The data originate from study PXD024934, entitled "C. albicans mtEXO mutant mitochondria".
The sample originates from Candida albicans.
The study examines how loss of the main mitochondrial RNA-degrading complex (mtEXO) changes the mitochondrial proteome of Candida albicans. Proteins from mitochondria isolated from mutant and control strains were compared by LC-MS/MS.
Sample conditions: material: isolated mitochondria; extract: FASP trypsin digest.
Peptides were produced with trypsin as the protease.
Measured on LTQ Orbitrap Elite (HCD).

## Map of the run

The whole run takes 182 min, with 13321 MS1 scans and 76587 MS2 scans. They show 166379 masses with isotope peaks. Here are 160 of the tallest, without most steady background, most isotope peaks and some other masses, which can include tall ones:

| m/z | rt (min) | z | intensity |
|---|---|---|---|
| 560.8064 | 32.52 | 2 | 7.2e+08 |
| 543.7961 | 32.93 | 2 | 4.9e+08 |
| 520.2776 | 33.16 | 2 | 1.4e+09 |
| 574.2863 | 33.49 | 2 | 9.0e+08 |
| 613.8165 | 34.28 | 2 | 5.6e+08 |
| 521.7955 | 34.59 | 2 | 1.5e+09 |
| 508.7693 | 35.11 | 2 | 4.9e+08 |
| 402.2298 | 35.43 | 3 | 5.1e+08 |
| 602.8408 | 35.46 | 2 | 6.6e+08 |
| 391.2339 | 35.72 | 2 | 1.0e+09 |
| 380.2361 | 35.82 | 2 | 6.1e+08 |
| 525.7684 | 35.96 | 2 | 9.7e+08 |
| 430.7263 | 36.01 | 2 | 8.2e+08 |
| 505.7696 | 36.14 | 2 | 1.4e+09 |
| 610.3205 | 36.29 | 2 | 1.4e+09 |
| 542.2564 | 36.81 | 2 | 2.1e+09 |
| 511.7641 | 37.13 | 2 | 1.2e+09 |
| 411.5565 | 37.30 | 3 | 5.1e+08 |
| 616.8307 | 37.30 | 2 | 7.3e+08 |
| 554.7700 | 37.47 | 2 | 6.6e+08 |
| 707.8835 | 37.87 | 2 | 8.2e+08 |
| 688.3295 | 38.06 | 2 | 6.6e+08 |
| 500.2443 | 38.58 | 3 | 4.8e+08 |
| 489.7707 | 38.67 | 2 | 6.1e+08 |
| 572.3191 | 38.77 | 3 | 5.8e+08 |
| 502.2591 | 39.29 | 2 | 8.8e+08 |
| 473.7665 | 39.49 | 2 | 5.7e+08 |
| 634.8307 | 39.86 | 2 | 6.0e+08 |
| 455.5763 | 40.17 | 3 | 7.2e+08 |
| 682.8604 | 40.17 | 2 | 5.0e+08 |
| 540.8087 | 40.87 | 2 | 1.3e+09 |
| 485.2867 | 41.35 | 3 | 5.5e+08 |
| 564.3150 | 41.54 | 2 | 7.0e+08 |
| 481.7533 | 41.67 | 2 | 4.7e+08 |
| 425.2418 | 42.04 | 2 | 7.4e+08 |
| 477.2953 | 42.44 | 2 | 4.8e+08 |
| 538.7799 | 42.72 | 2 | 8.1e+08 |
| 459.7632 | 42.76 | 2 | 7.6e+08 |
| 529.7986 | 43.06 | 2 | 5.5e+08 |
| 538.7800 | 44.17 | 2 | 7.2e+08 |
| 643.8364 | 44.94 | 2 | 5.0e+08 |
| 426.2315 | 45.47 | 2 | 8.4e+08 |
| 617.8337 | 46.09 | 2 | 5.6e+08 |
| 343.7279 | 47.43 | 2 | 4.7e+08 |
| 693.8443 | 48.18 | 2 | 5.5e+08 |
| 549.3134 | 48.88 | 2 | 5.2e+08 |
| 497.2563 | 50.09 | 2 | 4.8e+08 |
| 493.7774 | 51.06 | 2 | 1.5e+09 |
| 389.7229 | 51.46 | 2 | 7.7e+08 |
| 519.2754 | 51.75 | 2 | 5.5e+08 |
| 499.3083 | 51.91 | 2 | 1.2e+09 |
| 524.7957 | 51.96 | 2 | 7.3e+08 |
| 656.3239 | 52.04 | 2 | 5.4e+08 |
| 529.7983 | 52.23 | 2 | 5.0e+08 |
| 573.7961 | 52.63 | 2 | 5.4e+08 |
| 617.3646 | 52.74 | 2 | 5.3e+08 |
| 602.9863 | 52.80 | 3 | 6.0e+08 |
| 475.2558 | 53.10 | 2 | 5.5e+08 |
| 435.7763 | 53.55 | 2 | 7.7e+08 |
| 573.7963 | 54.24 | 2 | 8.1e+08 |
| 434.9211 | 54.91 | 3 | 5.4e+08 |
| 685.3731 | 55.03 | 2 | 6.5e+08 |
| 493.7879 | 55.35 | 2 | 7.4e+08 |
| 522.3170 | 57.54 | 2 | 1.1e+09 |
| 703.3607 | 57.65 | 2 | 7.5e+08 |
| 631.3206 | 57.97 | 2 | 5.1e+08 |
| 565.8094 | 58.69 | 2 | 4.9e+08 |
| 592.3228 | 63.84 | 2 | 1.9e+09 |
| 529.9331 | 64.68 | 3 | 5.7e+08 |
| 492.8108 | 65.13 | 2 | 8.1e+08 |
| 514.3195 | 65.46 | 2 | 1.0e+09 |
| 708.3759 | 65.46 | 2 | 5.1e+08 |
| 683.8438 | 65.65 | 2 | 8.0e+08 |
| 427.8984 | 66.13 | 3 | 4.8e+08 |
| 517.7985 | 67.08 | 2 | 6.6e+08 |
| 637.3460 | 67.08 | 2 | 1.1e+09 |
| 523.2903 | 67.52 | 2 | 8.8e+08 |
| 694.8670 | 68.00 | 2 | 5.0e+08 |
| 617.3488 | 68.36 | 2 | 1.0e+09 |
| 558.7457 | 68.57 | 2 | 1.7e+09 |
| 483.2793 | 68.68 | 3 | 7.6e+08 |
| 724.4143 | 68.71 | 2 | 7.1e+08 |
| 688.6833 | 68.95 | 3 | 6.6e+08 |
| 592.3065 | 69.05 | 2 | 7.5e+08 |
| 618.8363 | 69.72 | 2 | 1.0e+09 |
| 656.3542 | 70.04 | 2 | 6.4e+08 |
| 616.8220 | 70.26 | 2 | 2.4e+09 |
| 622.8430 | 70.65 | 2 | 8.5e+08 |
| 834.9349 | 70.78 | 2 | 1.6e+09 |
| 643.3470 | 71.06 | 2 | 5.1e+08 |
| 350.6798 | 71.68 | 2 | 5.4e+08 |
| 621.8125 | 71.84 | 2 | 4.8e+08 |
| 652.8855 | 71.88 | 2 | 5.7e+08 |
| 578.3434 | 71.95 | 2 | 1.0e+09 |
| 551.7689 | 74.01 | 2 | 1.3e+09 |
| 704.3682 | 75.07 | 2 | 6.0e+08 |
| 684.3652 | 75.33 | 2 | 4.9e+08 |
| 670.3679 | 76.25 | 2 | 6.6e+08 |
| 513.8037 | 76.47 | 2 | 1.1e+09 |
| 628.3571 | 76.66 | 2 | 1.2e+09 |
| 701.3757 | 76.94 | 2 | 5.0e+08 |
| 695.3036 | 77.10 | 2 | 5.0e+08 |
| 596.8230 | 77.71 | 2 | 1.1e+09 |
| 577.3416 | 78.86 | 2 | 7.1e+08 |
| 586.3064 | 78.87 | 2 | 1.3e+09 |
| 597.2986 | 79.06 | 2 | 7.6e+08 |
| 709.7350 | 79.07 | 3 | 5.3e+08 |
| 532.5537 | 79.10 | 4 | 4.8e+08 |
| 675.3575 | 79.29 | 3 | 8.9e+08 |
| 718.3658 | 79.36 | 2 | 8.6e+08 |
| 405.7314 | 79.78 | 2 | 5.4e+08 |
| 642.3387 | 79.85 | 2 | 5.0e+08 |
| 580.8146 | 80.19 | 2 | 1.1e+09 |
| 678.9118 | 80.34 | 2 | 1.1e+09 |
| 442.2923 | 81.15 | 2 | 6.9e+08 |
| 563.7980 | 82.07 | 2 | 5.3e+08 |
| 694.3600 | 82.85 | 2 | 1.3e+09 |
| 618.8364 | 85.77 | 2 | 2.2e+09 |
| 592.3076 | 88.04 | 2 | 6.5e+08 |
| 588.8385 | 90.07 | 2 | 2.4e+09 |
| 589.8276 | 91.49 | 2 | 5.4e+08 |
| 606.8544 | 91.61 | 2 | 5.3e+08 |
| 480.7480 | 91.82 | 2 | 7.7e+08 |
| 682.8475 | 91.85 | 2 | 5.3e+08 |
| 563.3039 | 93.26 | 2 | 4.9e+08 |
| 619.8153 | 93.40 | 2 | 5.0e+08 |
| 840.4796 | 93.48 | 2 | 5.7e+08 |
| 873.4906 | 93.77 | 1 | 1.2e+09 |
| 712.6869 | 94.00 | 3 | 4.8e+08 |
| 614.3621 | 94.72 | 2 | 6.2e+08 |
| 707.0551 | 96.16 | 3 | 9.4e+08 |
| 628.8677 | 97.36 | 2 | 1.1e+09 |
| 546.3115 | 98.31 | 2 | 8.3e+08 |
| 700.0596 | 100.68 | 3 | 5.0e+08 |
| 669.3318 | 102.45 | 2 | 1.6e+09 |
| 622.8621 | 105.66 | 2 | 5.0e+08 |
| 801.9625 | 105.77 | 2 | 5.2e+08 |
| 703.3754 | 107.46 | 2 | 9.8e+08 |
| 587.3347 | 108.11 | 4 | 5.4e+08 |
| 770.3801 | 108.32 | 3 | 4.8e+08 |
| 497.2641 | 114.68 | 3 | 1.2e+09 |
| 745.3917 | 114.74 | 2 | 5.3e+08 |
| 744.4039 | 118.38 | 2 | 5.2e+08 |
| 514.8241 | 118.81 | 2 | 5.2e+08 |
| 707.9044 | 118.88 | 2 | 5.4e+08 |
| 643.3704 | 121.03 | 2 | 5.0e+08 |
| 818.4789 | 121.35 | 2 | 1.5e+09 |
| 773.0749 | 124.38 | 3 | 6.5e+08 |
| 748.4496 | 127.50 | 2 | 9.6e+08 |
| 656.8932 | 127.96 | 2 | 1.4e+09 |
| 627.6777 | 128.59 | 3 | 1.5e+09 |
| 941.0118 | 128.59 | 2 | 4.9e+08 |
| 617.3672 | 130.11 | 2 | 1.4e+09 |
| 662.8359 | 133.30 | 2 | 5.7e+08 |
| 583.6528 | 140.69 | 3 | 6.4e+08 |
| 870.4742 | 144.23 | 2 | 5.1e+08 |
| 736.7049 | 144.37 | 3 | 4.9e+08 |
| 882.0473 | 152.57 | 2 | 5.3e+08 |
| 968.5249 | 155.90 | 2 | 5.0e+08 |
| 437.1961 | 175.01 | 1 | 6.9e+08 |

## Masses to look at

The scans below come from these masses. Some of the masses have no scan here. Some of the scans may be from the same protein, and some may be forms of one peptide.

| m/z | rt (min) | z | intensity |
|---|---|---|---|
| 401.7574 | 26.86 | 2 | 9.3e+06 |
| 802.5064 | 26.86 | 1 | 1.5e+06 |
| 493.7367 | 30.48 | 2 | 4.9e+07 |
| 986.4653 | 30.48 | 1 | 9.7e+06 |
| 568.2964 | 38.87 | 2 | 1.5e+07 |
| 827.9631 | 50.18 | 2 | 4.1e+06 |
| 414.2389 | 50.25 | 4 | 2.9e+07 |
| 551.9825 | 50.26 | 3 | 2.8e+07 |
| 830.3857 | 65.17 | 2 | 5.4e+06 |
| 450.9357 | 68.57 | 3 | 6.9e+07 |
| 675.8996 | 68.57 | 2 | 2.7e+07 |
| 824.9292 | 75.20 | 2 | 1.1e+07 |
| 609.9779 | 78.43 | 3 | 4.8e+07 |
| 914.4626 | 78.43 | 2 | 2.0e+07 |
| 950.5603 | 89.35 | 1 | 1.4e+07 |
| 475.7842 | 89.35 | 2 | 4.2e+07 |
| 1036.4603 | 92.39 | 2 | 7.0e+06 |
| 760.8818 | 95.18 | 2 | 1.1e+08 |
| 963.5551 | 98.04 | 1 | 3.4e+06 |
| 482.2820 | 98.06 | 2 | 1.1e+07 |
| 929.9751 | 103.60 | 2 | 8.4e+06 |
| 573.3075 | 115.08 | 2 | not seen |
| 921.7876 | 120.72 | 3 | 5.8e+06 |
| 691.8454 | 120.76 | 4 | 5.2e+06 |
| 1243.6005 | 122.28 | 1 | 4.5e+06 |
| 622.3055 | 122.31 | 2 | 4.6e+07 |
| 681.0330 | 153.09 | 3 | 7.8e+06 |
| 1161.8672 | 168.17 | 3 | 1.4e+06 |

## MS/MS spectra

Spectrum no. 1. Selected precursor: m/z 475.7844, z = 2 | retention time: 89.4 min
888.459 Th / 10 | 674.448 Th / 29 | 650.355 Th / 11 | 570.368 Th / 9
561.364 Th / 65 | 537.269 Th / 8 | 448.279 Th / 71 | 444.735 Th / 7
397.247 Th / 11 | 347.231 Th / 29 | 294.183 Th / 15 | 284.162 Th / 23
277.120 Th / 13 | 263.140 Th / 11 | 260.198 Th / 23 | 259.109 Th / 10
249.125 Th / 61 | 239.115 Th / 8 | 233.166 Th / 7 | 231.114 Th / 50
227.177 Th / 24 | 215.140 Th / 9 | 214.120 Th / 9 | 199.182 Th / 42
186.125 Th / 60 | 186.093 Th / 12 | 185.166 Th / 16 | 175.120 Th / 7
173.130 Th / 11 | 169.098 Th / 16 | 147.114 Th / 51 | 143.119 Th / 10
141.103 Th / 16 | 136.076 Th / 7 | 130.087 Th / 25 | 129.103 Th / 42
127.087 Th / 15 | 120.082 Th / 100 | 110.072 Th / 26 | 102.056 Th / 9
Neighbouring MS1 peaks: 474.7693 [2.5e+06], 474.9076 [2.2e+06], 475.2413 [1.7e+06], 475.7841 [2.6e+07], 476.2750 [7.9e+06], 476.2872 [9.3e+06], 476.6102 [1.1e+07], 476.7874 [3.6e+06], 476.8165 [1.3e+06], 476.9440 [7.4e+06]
Annotation:
a1: 102.056
imm. F: 120.082
y1-H2O: 129.103
y1-NH3: 130.087
y1: 147.114
II-CO internal: 199.182
IT internal: 215.140
II internal: 227.177
a2: 249.125
b2-H2O: 259.109
y2: 260.198
b2: 277.120
y3: 347.231
y4: 448.279
y5: 561.364
y6: 674.448
Plausible peptides: {"EFIITSLK": "very strong"}
Source protein: Ion-transporting P-type ATPase (SPF1, Q59Q34)

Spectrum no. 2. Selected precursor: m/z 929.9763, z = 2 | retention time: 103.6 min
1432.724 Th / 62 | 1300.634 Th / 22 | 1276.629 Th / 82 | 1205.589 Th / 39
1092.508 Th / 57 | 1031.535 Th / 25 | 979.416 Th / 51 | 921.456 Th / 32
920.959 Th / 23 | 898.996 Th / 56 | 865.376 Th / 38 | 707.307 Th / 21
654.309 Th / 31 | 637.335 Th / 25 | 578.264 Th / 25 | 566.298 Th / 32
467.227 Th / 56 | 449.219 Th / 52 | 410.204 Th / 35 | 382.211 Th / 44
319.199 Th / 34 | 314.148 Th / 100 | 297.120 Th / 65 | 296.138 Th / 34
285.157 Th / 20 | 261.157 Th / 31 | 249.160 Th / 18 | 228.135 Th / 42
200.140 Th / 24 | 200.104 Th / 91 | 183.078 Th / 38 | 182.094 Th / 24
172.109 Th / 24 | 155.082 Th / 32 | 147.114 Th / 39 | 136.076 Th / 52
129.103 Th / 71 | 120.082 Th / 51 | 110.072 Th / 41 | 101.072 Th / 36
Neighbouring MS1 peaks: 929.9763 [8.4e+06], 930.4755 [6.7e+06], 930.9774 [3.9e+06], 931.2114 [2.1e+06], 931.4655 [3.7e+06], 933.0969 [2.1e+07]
Annotation:
a1: 101.072
y1-H2O: 129.103
y1: 147.114
a2: 172.109
b2-H2O: 182.094
b2-NH3: 183.078
b2: 200.104
NI-CO internal: 200.140
NI internal: 228.135
y2: 261.157
NIG internal: 285.157
b3-H2O: 296.138
b3-NH3: 297.120
b3: 314.148
b4-NH3: 410.204
y4: 449.219
b5-NH3: 467.227
b6-NH3: 566.298
y5: 578.264
b7-NH3: 637.335
y6: 707.307
y8: 865.376
parent-NH3++: 921.456
y9: 979.416
y10: 1092.508
y11: 1205.589
y12: 1276.629
y14: 1432.724
Plausible peptides: {"QANIGVALLNGTEEGMNK": "very strong"}
Source protein: Ion-transporting P-type ATPase (SPF1, Q59Q34)

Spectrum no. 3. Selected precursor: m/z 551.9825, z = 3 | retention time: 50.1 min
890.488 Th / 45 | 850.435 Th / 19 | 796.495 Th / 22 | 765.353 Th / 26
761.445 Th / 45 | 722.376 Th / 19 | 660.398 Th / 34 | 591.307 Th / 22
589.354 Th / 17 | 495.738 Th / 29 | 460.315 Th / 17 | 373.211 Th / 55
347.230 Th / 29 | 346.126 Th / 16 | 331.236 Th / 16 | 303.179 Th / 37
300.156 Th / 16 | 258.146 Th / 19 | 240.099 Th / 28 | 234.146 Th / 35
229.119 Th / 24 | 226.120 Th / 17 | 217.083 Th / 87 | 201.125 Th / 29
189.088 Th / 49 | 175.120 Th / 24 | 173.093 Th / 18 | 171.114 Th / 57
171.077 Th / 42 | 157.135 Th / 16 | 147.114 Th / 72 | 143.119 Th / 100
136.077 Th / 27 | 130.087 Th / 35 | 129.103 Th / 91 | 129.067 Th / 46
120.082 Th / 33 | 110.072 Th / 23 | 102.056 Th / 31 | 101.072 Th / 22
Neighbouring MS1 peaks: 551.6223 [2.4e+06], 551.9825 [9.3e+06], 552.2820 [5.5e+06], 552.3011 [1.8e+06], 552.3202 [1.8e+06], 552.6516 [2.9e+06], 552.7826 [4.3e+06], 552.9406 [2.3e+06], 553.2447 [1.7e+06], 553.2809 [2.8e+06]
Annotation:
imm. E: 102.056
y1-H2O: 129.103
y1-NH3: 130.087
a2: 143.119
y1: 147.114
b2: 171.114
y2-H2O: 258.146
VEA internal: 300.156
y3: 373.211
y7: 796.495
Plausible peptides: {"AVVEAMKEPVKVPEK": "strong"}
Source protein: Ion-transporting P-type ATPase (SPF1, Q59Q34)

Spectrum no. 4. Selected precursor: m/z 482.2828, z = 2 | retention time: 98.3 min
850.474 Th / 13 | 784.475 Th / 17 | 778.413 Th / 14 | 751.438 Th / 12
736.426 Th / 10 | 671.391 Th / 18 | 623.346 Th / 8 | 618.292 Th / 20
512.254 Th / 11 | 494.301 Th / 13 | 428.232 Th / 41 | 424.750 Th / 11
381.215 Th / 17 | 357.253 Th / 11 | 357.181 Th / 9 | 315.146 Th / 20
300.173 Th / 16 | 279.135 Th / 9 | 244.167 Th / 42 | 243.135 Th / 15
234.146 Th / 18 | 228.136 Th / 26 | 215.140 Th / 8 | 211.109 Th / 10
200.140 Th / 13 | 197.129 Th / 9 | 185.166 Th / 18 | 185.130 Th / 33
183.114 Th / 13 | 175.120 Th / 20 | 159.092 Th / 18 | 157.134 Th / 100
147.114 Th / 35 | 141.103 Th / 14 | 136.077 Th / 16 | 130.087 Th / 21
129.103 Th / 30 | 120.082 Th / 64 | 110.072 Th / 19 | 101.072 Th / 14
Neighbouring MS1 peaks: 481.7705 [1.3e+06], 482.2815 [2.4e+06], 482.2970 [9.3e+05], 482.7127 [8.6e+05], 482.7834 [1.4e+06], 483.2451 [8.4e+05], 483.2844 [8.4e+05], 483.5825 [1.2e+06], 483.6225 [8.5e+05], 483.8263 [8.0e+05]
Annotation:
imm. F: 120.082
y1-H2O: 129.103
y1-NH3: 130.087
y1: 147.114
a2: 200.140
b2-NH3: 211.109
b2: 228.136
y2: 234.146
NLE internal: 357.181
y3: 381.215
y4: 494.301
y5: 623.346
y6: 736.426
y7: 850.474
Plausible peptides: {"INLELFSK": "very strong"}
Source protein: Ion-transporting P-type ATPase (SPF1, Q59Q34)

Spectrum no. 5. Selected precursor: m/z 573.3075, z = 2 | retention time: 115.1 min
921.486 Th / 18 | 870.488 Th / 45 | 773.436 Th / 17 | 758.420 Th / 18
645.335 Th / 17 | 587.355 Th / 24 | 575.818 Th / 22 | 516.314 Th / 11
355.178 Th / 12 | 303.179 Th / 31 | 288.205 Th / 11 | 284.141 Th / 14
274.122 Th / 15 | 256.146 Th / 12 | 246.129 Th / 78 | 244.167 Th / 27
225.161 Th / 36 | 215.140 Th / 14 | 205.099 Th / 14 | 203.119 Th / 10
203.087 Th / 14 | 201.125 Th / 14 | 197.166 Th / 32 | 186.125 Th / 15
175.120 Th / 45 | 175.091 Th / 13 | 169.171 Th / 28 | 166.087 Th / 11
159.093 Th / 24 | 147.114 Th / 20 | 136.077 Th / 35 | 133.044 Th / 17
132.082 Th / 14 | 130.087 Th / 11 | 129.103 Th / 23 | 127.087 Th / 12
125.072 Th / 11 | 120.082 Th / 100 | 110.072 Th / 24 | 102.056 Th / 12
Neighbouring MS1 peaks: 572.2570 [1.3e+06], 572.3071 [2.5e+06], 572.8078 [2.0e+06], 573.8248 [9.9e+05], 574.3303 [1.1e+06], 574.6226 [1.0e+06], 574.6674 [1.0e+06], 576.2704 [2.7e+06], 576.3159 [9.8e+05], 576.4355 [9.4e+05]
Annotation:
imm. W: 159.093
y1: 175.120
y2: 288.205
y4: 516.314
Plausible peptides: {"QSLWDLDIR": "weak"}
Source protein: Altered inheritance rate of mitochondria protein 29 (CAALFM_C204960CA, A0A1D8PHE6), if the peptide is right

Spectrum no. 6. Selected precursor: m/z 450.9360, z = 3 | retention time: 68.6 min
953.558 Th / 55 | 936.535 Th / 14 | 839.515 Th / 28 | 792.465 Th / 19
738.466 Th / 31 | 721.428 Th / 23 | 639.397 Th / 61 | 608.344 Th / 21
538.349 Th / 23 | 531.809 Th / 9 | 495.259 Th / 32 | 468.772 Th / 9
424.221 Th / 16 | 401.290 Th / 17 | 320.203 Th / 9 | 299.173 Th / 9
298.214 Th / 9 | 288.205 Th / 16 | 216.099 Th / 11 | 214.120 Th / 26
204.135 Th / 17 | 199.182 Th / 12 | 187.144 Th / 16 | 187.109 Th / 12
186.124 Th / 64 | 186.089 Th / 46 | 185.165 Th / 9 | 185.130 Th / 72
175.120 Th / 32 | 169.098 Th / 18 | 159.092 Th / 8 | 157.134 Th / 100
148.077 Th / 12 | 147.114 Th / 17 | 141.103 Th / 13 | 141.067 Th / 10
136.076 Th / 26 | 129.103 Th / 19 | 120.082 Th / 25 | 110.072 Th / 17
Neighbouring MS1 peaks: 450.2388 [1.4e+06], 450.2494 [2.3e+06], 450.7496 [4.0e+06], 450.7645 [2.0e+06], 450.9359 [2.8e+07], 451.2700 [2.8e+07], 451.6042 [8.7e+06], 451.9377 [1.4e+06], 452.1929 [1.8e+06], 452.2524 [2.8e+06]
Annotation:
imm. H: 110.072
a2: 157.134
y1: 175.120
b2: 185.130
AN internal: 186.089
NV-CO internal: 186.124
NV internal: 214.120
NT internal: 216.099
y2: 288.205
b3: 299.173
y5++: 320.203
y3: 401.290
y8-NH3++: 468.772
b5-NH3: 495.259
y4: 538.349
y5: 639.397
y6: 738.466
y7: 839.515
y8-NH3: 936.535
y8: 953.558
Plausible peptides: {"LANVNTVTHIIR": "very strong"}
Source protein: Ion-transporting P-type ATPase (SPF1, Q59Q34)

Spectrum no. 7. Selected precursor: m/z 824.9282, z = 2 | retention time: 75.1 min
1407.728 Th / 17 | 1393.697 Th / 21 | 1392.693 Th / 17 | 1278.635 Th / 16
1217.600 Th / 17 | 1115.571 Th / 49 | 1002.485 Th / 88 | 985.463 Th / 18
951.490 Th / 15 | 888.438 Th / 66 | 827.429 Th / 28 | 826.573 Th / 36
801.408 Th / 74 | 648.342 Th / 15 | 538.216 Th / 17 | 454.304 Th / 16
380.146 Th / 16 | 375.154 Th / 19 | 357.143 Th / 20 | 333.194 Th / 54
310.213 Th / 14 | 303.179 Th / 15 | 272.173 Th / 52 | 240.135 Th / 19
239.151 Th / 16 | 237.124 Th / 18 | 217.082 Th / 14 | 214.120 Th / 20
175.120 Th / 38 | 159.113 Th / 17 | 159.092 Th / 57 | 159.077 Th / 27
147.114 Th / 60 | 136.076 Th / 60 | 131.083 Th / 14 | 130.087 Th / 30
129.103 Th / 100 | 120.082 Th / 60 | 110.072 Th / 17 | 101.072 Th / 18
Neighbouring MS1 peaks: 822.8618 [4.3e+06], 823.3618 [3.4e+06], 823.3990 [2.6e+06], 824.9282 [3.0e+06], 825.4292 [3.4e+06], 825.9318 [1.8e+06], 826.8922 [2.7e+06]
Annotation:
imm. Q: 101.072
imm. F: 120.082
y1-H2O: 129.103
y1-NH3: 130.087
y1: 147.114
imm. W: 159.092
b2-H2O: 239.151
b2-NH3: 240.135
y2: 333.194
y5: 648.342
b8: 888.438
b11: 1217.600
y12: 1392.693
y12 isotope: 1393.697
Plausible peptides: {"KQGFANQNITDVWK": "strong"}
Source protein: Transmembrane protein (CAALFM_C500100CA, A0A1D8PMU2)

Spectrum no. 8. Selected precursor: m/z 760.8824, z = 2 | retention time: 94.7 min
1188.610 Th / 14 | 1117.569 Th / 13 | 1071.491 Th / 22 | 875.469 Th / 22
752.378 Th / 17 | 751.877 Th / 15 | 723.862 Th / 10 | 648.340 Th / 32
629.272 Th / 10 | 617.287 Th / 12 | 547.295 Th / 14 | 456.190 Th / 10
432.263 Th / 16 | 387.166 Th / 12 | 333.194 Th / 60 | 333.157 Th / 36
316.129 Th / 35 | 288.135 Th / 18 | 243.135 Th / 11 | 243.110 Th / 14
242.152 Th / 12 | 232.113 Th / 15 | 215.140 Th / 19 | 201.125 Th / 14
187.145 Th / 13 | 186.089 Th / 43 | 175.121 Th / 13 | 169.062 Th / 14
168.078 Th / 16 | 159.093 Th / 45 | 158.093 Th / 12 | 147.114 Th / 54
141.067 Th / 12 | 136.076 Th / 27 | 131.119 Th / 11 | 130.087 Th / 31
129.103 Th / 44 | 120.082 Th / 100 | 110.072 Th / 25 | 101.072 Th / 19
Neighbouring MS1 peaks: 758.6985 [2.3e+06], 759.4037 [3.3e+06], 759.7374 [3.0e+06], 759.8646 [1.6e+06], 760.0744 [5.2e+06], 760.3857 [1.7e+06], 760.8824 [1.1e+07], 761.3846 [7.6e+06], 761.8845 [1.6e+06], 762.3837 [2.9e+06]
Compared with scan 7, the neutral mass is about 128.09 Da lighter. Shared peaks include scan 7's y1, y2 and y5.
Annotation:
a1: 101.072
imm. F: 120.082
y1-H2O: 129.103
y1-NH3: 130.087
y1: 147.114
a2: 158.093
imm. W: 159.093
b2-H2O: 168.078
b2-NH3: 169.062
b2: 186.089
IT-CO internal: 187.145
IT internal: 215.140
NQ internal: 243.110
b3-NH3: 316.129
b3: 333.157
y2: 333.194
b4-NH3: 387.166
y3: 432.263
y4: 547.295
b6-NH3: 629.272
y5: 648.340
parent-H2O++: 751.877
parent-H2O++ isotope: 752.378
y7: 875.469
b10-H2O: 1071.491
y9: 1117.569
y10: 1188.610
Plausible peptides: {"QGFANQNITDVWK": "very strong"}
Source protein: Transmembrane protein (CAALFM_C500100CA, A0A1D8PMU2)

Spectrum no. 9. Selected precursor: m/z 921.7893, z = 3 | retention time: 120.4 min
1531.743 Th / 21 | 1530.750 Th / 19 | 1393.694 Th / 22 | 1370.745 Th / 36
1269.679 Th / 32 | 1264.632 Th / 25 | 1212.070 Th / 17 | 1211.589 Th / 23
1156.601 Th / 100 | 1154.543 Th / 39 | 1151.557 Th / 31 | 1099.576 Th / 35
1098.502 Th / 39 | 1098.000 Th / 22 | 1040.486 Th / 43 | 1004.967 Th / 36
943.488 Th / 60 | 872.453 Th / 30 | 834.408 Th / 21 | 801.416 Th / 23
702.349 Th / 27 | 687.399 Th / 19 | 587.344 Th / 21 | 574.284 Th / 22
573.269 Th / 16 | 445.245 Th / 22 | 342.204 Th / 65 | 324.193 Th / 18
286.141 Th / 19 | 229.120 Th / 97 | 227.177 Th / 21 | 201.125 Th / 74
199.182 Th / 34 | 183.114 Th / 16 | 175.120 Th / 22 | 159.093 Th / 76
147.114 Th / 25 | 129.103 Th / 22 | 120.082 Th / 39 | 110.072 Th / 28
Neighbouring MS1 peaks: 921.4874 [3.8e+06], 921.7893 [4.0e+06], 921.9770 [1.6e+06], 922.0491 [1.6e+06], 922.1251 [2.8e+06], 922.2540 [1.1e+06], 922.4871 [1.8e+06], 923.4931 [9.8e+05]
Annotation:
imm. H: 110.072
imm. W: 159.093
y1: 175.120
LI-CO internal: 199.182
a2: 201.125
LI internal: 227.177
b2: 229.120
b3-H2O: 324.193
b3: 342.204
y5: 687.399
y13++: 834.408
y16++: 1004.967
y17++: 1040.486
y18++: 1098.000
y18++ isotope: 1098.502
y9: 1151.557
y19++: 1154.543
y10: 1264.632
y11: 1393.694
y12: 1530.750
y12 isotope: 1531.743
Plausible peptides: {"EVLILDAPEDHHEIGEYDNLVWR via the M+1 peak": "very strong"}
Source protein: Ion-transporting P-type ATPase (SPF1, Q59Q34)

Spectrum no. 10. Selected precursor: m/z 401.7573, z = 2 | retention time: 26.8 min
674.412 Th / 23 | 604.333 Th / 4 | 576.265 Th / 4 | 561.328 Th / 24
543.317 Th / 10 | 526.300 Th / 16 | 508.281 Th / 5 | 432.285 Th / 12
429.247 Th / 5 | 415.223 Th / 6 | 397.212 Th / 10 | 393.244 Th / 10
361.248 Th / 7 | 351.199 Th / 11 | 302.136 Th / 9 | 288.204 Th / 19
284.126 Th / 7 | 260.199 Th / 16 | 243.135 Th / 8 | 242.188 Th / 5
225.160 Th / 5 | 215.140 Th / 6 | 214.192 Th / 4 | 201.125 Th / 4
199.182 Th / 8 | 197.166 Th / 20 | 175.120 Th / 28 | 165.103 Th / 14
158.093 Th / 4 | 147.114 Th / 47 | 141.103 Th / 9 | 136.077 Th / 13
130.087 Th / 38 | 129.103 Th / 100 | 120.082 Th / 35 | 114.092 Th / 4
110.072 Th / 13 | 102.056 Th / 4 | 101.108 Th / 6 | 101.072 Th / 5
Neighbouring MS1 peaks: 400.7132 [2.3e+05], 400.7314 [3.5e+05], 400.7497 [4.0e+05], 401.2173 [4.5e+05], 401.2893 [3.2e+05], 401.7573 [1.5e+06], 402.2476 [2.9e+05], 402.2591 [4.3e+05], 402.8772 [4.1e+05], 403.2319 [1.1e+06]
Annotation:
a1: 101.108
imm. E: 102.056
y1-H2O: 129.103
y1-NH3: 130.087
y1: 147.114
a2: 214.192
b2-NH3: 225.160
b2: 242.188
y2: 260.199
EAT-H2O internal: 284.126
EAT internal: 302.136
y3: 361.248
parent-NH3++: 393.244
IEAT internal: 415.223
y4: 432.285
b5: 543.317
y5: 561.328
y6: 674.412
Plausible peptides: {"KIEATLK": "very strong"}
Source protein: Ion-transporting P-type ATPase (SPF1, Q59Q34)

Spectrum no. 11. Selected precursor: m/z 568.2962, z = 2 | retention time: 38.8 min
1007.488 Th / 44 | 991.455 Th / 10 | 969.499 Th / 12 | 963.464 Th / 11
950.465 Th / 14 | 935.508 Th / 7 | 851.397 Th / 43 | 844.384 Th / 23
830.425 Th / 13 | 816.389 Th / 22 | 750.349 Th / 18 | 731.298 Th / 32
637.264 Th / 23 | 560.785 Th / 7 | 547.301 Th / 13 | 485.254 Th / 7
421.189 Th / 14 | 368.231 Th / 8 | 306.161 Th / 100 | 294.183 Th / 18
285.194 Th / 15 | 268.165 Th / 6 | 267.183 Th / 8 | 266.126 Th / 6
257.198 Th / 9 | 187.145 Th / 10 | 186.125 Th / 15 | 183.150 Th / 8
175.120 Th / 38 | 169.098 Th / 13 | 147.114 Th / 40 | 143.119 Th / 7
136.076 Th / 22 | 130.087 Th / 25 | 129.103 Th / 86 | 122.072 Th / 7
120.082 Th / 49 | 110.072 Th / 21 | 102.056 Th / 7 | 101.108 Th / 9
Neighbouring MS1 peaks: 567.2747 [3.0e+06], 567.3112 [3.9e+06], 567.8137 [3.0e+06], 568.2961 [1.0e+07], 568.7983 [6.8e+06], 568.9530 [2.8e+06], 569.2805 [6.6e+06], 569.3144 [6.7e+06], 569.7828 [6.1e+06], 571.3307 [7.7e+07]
Annotation:
a1: 101.108
b2-NH3: 169.098
y1: 175.120
b2: 186.125
a3: 257.198
b3-H2O: 267.183
b3-NH3: 268.165
b3: 285.194
y2: 306.161
b4-H2O: 368.231
y3: 421.189
y5: 637.264
y6: 750.349
b8: 830.425
y7: 851.397
y8: 950.465
y9: 1007.488
Plausible peptides: {"KGVTITDDMR": "very strong"}
Source protein: Ion-transporting P-type ATPase (SPF1, Q59Q34)

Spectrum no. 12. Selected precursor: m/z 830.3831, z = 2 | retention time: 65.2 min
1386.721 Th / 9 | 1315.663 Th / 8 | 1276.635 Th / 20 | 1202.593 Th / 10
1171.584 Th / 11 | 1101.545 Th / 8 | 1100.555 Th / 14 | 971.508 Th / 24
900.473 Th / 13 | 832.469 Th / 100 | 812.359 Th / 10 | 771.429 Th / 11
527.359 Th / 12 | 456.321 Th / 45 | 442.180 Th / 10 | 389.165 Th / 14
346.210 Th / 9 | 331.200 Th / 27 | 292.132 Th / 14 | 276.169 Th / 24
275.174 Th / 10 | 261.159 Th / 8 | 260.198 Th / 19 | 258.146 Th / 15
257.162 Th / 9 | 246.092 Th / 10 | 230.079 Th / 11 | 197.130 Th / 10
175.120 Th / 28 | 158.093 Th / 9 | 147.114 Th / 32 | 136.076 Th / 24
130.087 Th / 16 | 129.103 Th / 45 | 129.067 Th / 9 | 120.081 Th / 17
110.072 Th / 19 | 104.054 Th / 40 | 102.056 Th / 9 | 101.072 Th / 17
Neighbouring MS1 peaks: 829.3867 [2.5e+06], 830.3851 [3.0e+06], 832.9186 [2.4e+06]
Annotation:
a2: 101.072
imm. E: 102.056
imm. M: 104.054
b2: 129.067
y1-H2O: 129.103
y1-NH3: 130.087
y1: 147.114
y2: 260.198
y4: 456.321
y5: 527.359
y7: 771.429
y8: 900.473
y9: 971.508
y10: 1100.555
y11: 1171.584
Plausible peptides: {"GAMNDAEAEDEAPVLK": "very strong"}
Source protein: Ion-transporting P-type ATPase (SPF1, Q59Q34)

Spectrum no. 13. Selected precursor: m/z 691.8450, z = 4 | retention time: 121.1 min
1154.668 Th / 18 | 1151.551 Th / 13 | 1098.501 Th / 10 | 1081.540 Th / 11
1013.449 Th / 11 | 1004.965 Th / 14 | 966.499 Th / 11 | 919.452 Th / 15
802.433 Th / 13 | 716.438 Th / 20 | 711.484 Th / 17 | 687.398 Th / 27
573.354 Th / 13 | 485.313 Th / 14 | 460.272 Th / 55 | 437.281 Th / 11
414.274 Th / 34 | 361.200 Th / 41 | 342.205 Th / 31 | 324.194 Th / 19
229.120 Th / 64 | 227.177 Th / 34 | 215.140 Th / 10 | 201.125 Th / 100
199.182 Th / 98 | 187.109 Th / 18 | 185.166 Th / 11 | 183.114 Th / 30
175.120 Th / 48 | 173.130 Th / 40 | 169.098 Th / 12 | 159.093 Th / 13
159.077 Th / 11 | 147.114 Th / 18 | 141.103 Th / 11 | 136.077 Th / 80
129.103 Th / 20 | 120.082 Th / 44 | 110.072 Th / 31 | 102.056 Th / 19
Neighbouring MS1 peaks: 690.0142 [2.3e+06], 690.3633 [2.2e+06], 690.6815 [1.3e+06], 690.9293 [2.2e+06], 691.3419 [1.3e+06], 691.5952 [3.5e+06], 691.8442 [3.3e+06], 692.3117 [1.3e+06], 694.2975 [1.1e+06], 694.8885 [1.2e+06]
Annotation:
a1: 102.056
imm. H: 110.072
imm. Y: 136.077
AP-CO internal: 141.103
imm. W: 159.093
AP internal: 169.098
y1: 175.120
LI-CO internal: 199.182
a2: 201.125
LI internal: 227.177
b2: 229.120
b3-H2O: 324.194
b3: 342.205
y2: 361.200
b4-H2O: 437.281
y3: 460.272
y4: 573.354
y5: 687.398
y6: 802.433
y16++: 1004.965
y9: 1151.551
Plausible peptides: {"EVLILDAPEDHHEIGEYDNLVWR via the M+2 peak": "strong"}
Source protein: Ion-transporting P-type ATPase (SPF1, Q59Q34)

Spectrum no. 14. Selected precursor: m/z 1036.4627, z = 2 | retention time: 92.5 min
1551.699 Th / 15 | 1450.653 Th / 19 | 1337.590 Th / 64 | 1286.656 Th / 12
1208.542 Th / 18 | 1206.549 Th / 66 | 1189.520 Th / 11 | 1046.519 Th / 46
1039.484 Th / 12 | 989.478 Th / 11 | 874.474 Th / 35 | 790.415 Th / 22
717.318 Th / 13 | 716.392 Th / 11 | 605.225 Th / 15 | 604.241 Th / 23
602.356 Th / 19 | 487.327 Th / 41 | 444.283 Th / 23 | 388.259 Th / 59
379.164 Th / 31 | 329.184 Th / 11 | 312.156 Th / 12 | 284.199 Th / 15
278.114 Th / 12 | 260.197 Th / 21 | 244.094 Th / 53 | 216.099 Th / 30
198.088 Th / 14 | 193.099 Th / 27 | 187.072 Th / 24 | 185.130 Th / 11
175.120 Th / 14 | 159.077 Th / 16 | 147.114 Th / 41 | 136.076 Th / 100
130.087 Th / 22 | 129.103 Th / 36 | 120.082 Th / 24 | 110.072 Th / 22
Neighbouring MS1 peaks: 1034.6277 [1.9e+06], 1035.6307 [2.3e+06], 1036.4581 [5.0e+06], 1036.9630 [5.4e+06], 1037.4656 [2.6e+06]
Annotation:
y1-H2O: 129.103
y1-NH3: 130.087
imm. Y: 136.076
y1: 147.114
a2: 159.077
AL internal: 185.130
b2: 187.072
a3: 216.099
b3: 244.094
y2: 260.197
YN internal: 278.114
NTL internal: 329.184
YNT internal: 379.164
y4: 388.259
y5: 487.327
y6: 602.356
b6-H2O: 604.241
b6-NH3: 605.225
y7: 716.392
b7-H2O: 717.318
y9: 874.474
y11: 1046.519
y12-NH3: 1189.520
y12: 1206.549
y13: 1337.590
y14: 1450.653
y15: 1551.699
Plausible peptides: {"DAGYNTLMC[+57.0215]GDGTNDVGALK": "very strong"}
Source protein: Ion-transporting P-type ATPase (SPF1, Q59Q34)

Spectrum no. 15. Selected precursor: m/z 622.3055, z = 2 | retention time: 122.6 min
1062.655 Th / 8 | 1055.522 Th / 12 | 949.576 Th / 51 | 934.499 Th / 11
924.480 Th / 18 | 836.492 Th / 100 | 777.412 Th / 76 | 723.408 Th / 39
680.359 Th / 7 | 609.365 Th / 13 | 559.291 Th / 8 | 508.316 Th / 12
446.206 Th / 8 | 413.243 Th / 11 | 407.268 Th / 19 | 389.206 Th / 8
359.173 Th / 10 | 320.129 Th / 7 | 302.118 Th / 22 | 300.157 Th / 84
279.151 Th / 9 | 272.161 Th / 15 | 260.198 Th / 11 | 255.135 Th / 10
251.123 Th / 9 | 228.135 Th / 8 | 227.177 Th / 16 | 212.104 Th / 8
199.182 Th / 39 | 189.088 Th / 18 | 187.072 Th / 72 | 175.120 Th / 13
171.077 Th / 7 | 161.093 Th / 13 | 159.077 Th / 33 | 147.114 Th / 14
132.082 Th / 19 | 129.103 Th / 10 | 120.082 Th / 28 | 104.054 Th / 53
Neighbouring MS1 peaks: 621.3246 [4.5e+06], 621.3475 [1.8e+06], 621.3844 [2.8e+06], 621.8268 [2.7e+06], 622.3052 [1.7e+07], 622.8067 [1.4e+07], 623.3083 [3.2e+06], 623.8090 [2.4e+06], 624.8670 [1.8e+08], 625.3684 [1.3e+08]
Annotation:
imm. M: 104.054
imm. F: 120.082
a2: 161.093
b2-H2O: 171.077
y1: 175.120
b2: 189.088
b3-H2O: 302.118
b3: 320.129
FPN internal: 359.173
y6++: 389.206
y5: 680.359
y6: 777.412
y7: 924.480
y8: 1055.522
Plausible peptides: {"TSMFPNFIMR": "very strong"}
Source protein: Transmembrane protein (CAALFM_C500100CA, A0A1D8PMU2)

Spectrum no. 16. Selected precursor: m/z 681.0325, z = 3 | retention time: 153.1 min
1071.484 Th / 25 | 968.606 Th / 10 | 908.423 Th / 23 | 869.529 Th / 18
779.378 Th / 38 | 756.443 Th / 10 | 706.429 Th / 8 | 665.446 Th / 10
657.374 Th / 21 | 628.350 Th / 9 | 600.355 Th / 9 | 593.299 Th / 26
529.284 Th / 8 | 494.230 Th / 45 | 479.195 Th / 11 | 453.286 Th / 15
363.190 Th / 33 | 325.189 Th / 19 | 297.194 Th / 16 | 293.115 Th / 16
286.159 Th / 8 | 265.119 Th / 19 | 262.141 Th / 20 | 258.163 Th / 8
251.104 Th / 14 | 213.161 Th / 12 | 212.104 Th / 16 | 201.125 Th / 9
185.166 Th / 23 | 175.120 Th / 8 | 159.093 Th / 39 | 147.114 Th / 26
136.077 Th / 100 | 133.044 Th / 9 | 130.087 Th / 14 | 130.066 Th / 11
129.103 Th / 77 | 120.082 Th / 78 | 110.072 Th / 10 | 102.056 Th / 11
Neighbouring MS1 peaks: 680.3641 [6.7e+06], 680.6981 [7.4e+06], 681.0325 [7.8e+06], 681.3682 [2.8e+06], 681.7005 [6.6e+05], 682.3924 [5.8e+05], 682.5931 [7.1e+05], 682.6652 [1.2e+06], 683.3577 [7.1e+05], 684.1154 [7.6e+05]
Annotation: nothing assigned
Plausible peptides: unidentified

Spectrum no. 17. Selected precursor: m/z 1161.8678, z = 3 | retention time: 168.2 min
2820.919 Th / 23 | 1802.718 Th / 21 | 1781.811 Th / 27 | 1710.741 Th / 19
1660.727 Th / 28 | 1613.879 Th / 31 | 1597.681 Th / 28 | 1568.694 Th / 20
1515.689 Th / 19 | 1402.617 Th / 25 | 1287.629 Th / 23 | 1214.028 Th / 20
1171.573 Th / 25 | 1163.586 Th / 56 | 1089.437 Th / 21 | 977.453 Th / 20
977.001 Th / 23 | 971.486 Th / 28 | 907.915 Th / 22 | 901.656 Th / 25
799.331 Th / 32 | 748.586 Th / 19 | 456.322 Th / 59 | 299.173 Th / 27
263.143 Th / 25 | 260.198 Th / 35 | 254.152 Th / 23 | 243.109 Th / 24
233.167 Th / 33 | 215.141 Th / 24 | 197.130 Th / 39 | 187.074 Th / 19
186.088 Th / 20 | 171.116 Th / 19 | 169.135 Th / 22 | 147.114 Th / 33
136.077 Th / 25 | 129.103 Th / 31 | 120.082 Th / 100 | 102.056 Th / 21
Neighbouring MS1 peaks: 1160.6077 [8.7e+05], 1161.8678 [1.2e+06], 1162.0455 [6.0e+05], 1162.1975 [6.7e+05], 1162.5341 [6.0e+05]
Annotation:
imm. E: 102.056
imm. F: 120.082
y1-H2O: 129.103
y1: 147.114
b2: 186.088
y2: 260.198
y4: 456.322
y9: 971.486
y11: 1171.573
b16: 1597.681
b17: 1710.741
Plausible peptides: {"NAAN[+0.9840]GGFNTNSNFADTILGAMNDAEAEDEAPVLK via the M+1 peak": "very weak", "NAANGGFN[+0.9840]TNSNFADTILGAMNDAEAEDEAPVLK via the M+1 peak": "very weak", "NAANGGFNTN[+0.9840]SNFADTILGAMNDAEAEDEAPVLK via the M+1 peak": "very weak", "NAANGGFNTNSN[+0.9840]FADTILGAMNDAEAEDEAPVLK via the M+1 peak": "very weak"}
Source protein: Ion-transporting P-type ATPase (SPF1, Q59Q34), if the peptide is right

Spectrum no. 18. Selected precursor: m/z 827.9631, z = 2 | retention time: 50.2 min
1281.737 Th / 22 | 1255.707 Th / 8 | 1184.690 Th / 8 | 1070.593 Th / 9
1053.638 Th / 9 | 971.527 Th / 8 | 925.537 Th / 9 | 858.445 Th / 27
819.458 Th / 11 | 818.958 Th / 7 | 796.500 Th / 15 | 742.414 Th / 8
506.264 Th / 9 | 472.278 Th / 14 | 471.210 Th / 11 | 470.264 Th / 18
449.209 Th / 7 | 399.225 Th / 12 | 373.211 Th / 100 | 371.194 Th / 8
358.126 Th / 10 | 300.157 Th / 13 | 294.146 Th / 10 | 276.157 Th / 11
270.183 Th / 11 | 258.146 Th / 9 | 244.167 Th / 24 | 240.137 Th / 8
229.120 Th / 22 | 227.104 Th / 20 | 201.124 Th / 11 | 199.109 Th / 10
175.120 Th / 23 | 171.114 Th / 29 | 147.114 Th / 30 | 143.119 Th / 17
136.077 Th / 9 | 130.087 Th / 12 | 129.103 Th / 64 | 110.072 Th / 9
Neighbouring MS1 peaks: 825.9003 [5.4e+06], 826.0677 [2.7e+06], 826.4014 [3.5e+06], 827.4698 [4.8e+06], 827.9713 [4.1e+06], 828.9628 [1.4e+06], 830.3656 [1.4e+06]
Annotation:
y1-H2O: 129.103
y1-NH3: 130.087
a2: 143.119
y1: 147.114
b2: 171.114
EP-CO internal: 199.109
VE-CO internal: 201.124
EP internal: 227.104
VE internal: 229.120
y2-H2O: 258.146
b3: 270.183
y2: 276.157
VEA internal: 300.157
y3: 373.211
b4: 399.225
b5: 470.264
y4: 472.278
y13++: 742.414
y7: 796.500
parent-NH3++: 818.958
parent-NH3++ isotope: 819.458
b8: 858.445
y8: 925.537
y9: 1053.638
y10: 1184.690
y11: 1255.707
b12: 1281.737
Plausible peptides: {"AVVEAMKEPVKVPEK via the M+1 peak": "strong"}
Source protein: Ion-transporting P-type ATPase (SPF1, Q59Q34)

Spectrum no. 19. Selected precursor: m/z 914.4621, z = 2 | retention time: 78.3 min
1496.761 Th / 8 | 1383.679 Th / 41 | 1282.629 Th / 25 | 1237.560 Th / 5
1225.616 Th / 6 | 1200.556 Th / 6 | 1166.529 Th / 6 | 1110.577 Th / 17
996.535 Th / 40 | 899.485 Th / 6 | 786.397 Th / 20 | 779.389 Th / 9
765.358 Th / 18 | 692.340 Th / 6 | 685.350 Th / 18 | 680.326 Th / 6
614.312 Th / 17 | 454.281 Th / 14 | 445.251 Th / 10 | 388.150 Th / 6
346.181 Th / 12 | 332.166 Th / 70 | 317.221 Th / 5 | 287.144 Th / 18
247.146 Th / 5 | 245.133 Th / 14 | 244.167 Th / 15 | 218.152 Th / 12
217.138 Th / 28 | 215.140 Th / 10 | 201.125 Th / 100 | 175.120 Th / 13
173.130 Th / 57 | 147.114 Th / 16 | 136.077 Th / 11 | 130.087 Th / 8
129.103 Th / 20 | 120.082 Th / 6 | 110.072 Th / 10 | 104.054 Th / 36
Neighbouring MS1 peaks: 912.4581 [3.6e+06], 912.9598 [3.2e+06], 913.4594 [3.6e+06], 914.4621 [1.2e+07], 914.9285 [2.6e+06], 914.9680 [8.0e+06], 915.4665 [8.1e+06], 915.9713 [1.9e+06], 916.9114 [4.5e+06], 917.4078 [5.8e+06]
Annotation:
imm. M: 104.054
imm. H: 110.072
y1-H2O: 129.103
y1-NH3: 130.087
y1: 147.114
a2: 173.130
b2: 201.125
IT internal: 215.140
IM-CO internal: 217.138
y2: 218.152
IM internal: 245.133
y3: 317.221
b3: 332.166
MIT internal: 346.181
TGDN internal: 388.150
b4: 445.251
y4: 454.281
y5: 614.312
PLTAC[+57.0215]H internal: 680.326
y6: 685.350
y13++: 692.340
y7: 786.397
y8: 899.485
y9: 996.535
y10: 1110.577
y11: 1225.616
y12: 1282.629
y13: 1383.679
y14: 1496.761
Plausible peptides: {"SIMITGDNPLTAC[+57.0215]HVAK": "very strong"}
Source protein: Ion-transporting P-type ATPase (SPF1, Q59Q34)

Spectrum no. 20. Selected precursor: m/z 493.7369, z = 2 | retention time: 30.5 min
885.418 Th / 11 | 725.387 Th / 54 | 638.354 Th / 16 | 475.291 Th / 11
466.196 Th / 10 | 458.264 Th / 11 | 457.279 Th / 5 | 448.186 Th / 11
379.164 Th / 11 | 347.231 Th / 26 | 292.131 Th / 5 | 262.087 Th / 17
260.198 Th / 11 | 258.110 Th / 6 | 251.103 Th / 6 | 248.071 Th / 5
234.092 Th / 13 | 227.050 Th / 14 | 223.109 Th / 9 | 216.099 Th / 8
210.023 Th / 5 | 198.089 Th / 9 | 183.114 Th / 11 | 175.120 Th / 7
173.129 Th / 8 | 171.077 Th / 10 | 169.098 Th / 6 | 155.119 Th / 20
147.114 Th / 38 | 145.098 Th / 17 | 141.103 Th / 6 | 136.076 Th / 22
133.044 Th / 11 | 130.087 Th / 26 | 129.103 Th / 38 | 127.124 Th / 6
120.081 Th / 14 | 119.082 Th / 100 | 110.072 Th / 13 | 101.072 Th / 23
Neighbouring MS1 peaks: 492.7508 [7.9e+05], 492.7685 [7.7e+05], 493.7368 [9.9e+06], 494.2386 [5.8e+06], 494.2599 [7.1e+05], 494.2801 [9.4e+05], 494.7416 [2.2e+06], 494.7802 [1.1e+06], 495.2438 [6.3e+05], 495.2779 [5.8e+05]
Annotation:
imm. Q: 101.072
y1-H2O: 129.103
y1-NH3: 130.087
imm. C(cam): 133.044
imm. Y: 136.076
y1: 147.114
QS-H2O internal: 198.089
QS internal: 216.099
SY-CO internal: 223.109
a2: 234.092
C[+57.0215]S internal: 248.071
SY internal: 251.103
y2: 260.198
b2: 262.087
YQ internal: 292.131
y3: 347.231
SYQ internal: 379.164
y4-H2O: 457.279
y4-NH3: 458.264
SYQS internal: 466.196
y4: 475.291
y5: 638.354
y6: 725.387
y7: 885.418
Plausible peptides: {"TC[+57.0215]SYQSLK": "very strong"}
Source protein: Transmembrane protein (CAALFM_C500100CA, A0A1D8PMU2)

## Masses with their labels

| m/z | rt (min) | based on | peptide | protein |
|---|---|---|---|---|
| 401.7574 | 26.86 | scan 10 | KIEATLK | SPF1 |
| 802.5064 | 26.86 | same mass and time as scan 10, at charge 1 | KIEATLK | SPF1 |
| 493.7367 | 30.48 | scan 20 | TC[+57.0215]SYQSLK | Transmembrane protein (A0A1D8PMU2) |
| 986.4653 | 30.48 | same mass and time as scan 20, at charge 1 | TC[+57.0215]SYQSLK | Transmembrane protein (A0A1D8PMU2) |
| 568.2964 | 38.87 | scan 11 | KGVTITDDMR | SPF1 |
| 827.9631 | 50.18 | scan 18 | AVVEAMKEPVKVPEK via the M+1 peak | SPF1 |
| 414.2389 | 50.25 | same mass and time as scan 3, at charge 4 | AVVEAMKEPVKVPEK | SPF1 |
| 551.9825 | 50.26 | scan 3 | AVVEAMKEPVKVPEK | SPF1 |
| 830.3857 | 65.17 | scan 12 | GAMNDAEAEDEAPVLK | SPF1 |
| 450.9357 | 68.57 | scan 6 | LANVNTVTHIIR | SPF1 |
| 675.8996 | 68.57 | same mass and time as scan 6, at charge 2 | LANVNTVTHIIR | SPF1 |
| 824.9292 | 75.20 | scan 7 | KQGFANQNITDVWK | Transmembrane protein (A0A1D8PMU2) |
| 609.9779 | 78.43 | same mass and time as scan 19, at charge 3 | SIMITGDNPLTAC[+57.0215]HVAK | SPF1 |
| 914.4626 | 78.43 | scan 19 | SIMITGDNPLTAC[+57.0215]HVAK | SPF1 |
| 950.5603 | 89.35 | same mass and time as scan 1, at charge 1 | EFIITSLK | SPF1 |
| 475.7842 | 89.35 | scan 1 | EFIITSLK | SPF1 |
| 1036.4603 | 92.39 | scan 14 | DAGYNTLMC[+57.0215]GDGTNDVGALK | SPF1 |
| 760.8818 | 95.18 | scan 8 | QGFANQNITDVWK | Transmembrane protein (A0A1D8PMU2) |
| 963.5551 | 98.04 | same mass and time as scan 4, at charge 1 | INLELFSK | SPF1 |
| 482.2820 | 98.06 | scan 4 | INLELFSK | SPF1 |
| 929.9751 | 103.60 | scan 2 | QANIGVALLNGTEEGMNK | SPF1 |
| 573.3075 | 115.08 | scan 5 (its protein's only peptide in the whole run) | QSLWDLDIR (uncertain) | Altered inheritance rate of mitochondria protein 29 (A0A1D8PHE6), if the peptide is right (rests on one peptide) |
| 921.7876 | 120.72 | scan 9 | EVLILDAPEDHHEIGEYDNLVWR via the M+1 peak | SPF1 |
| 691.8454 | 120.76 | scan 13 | EVLILDAPEDHHEIGEYDNLVWR via the M+2 peak | SPF1 |
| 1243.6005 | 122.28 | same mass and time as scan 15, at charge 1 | TSMFPNFIMR | Transmembrane protein (A0A1D8PMU2) |
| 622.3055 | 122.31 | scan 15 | TSMFPNFIMR | Transmembrane protein (A0A1D8PMU2) |
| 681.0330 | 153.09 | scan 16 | unknown | - |
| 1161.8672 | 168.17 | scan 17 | NAAN[+0.9840]GGFNTNSNFADTILGAMNDAEAEDEAPVLK via the M+1 peak (only a guess) | SPF1, if the peptide is right |

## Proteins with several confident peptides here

- Scans 1, 2, 3, 4, 6, 9, 10, 11, 12, 13, 14, 18 and 19: 11 peptides of Ion-transporting P-type ATPase (SPF1, Q59Q34). These scans cover residues 696-712, 720-742, 758-765, 803-848, 854-860, 903-912, 914-928, 947-962 and 976-987 of its 1223 residues. Scan 17 may belong here too.
- Scans 7, 8, 15 and 20: 4 peptides of Transmembrane protein (CAALFM_C500100CA, A0A1D8PMU2). These scans cover residues 110-123, 140-149 and 153-160 of its 200 residues.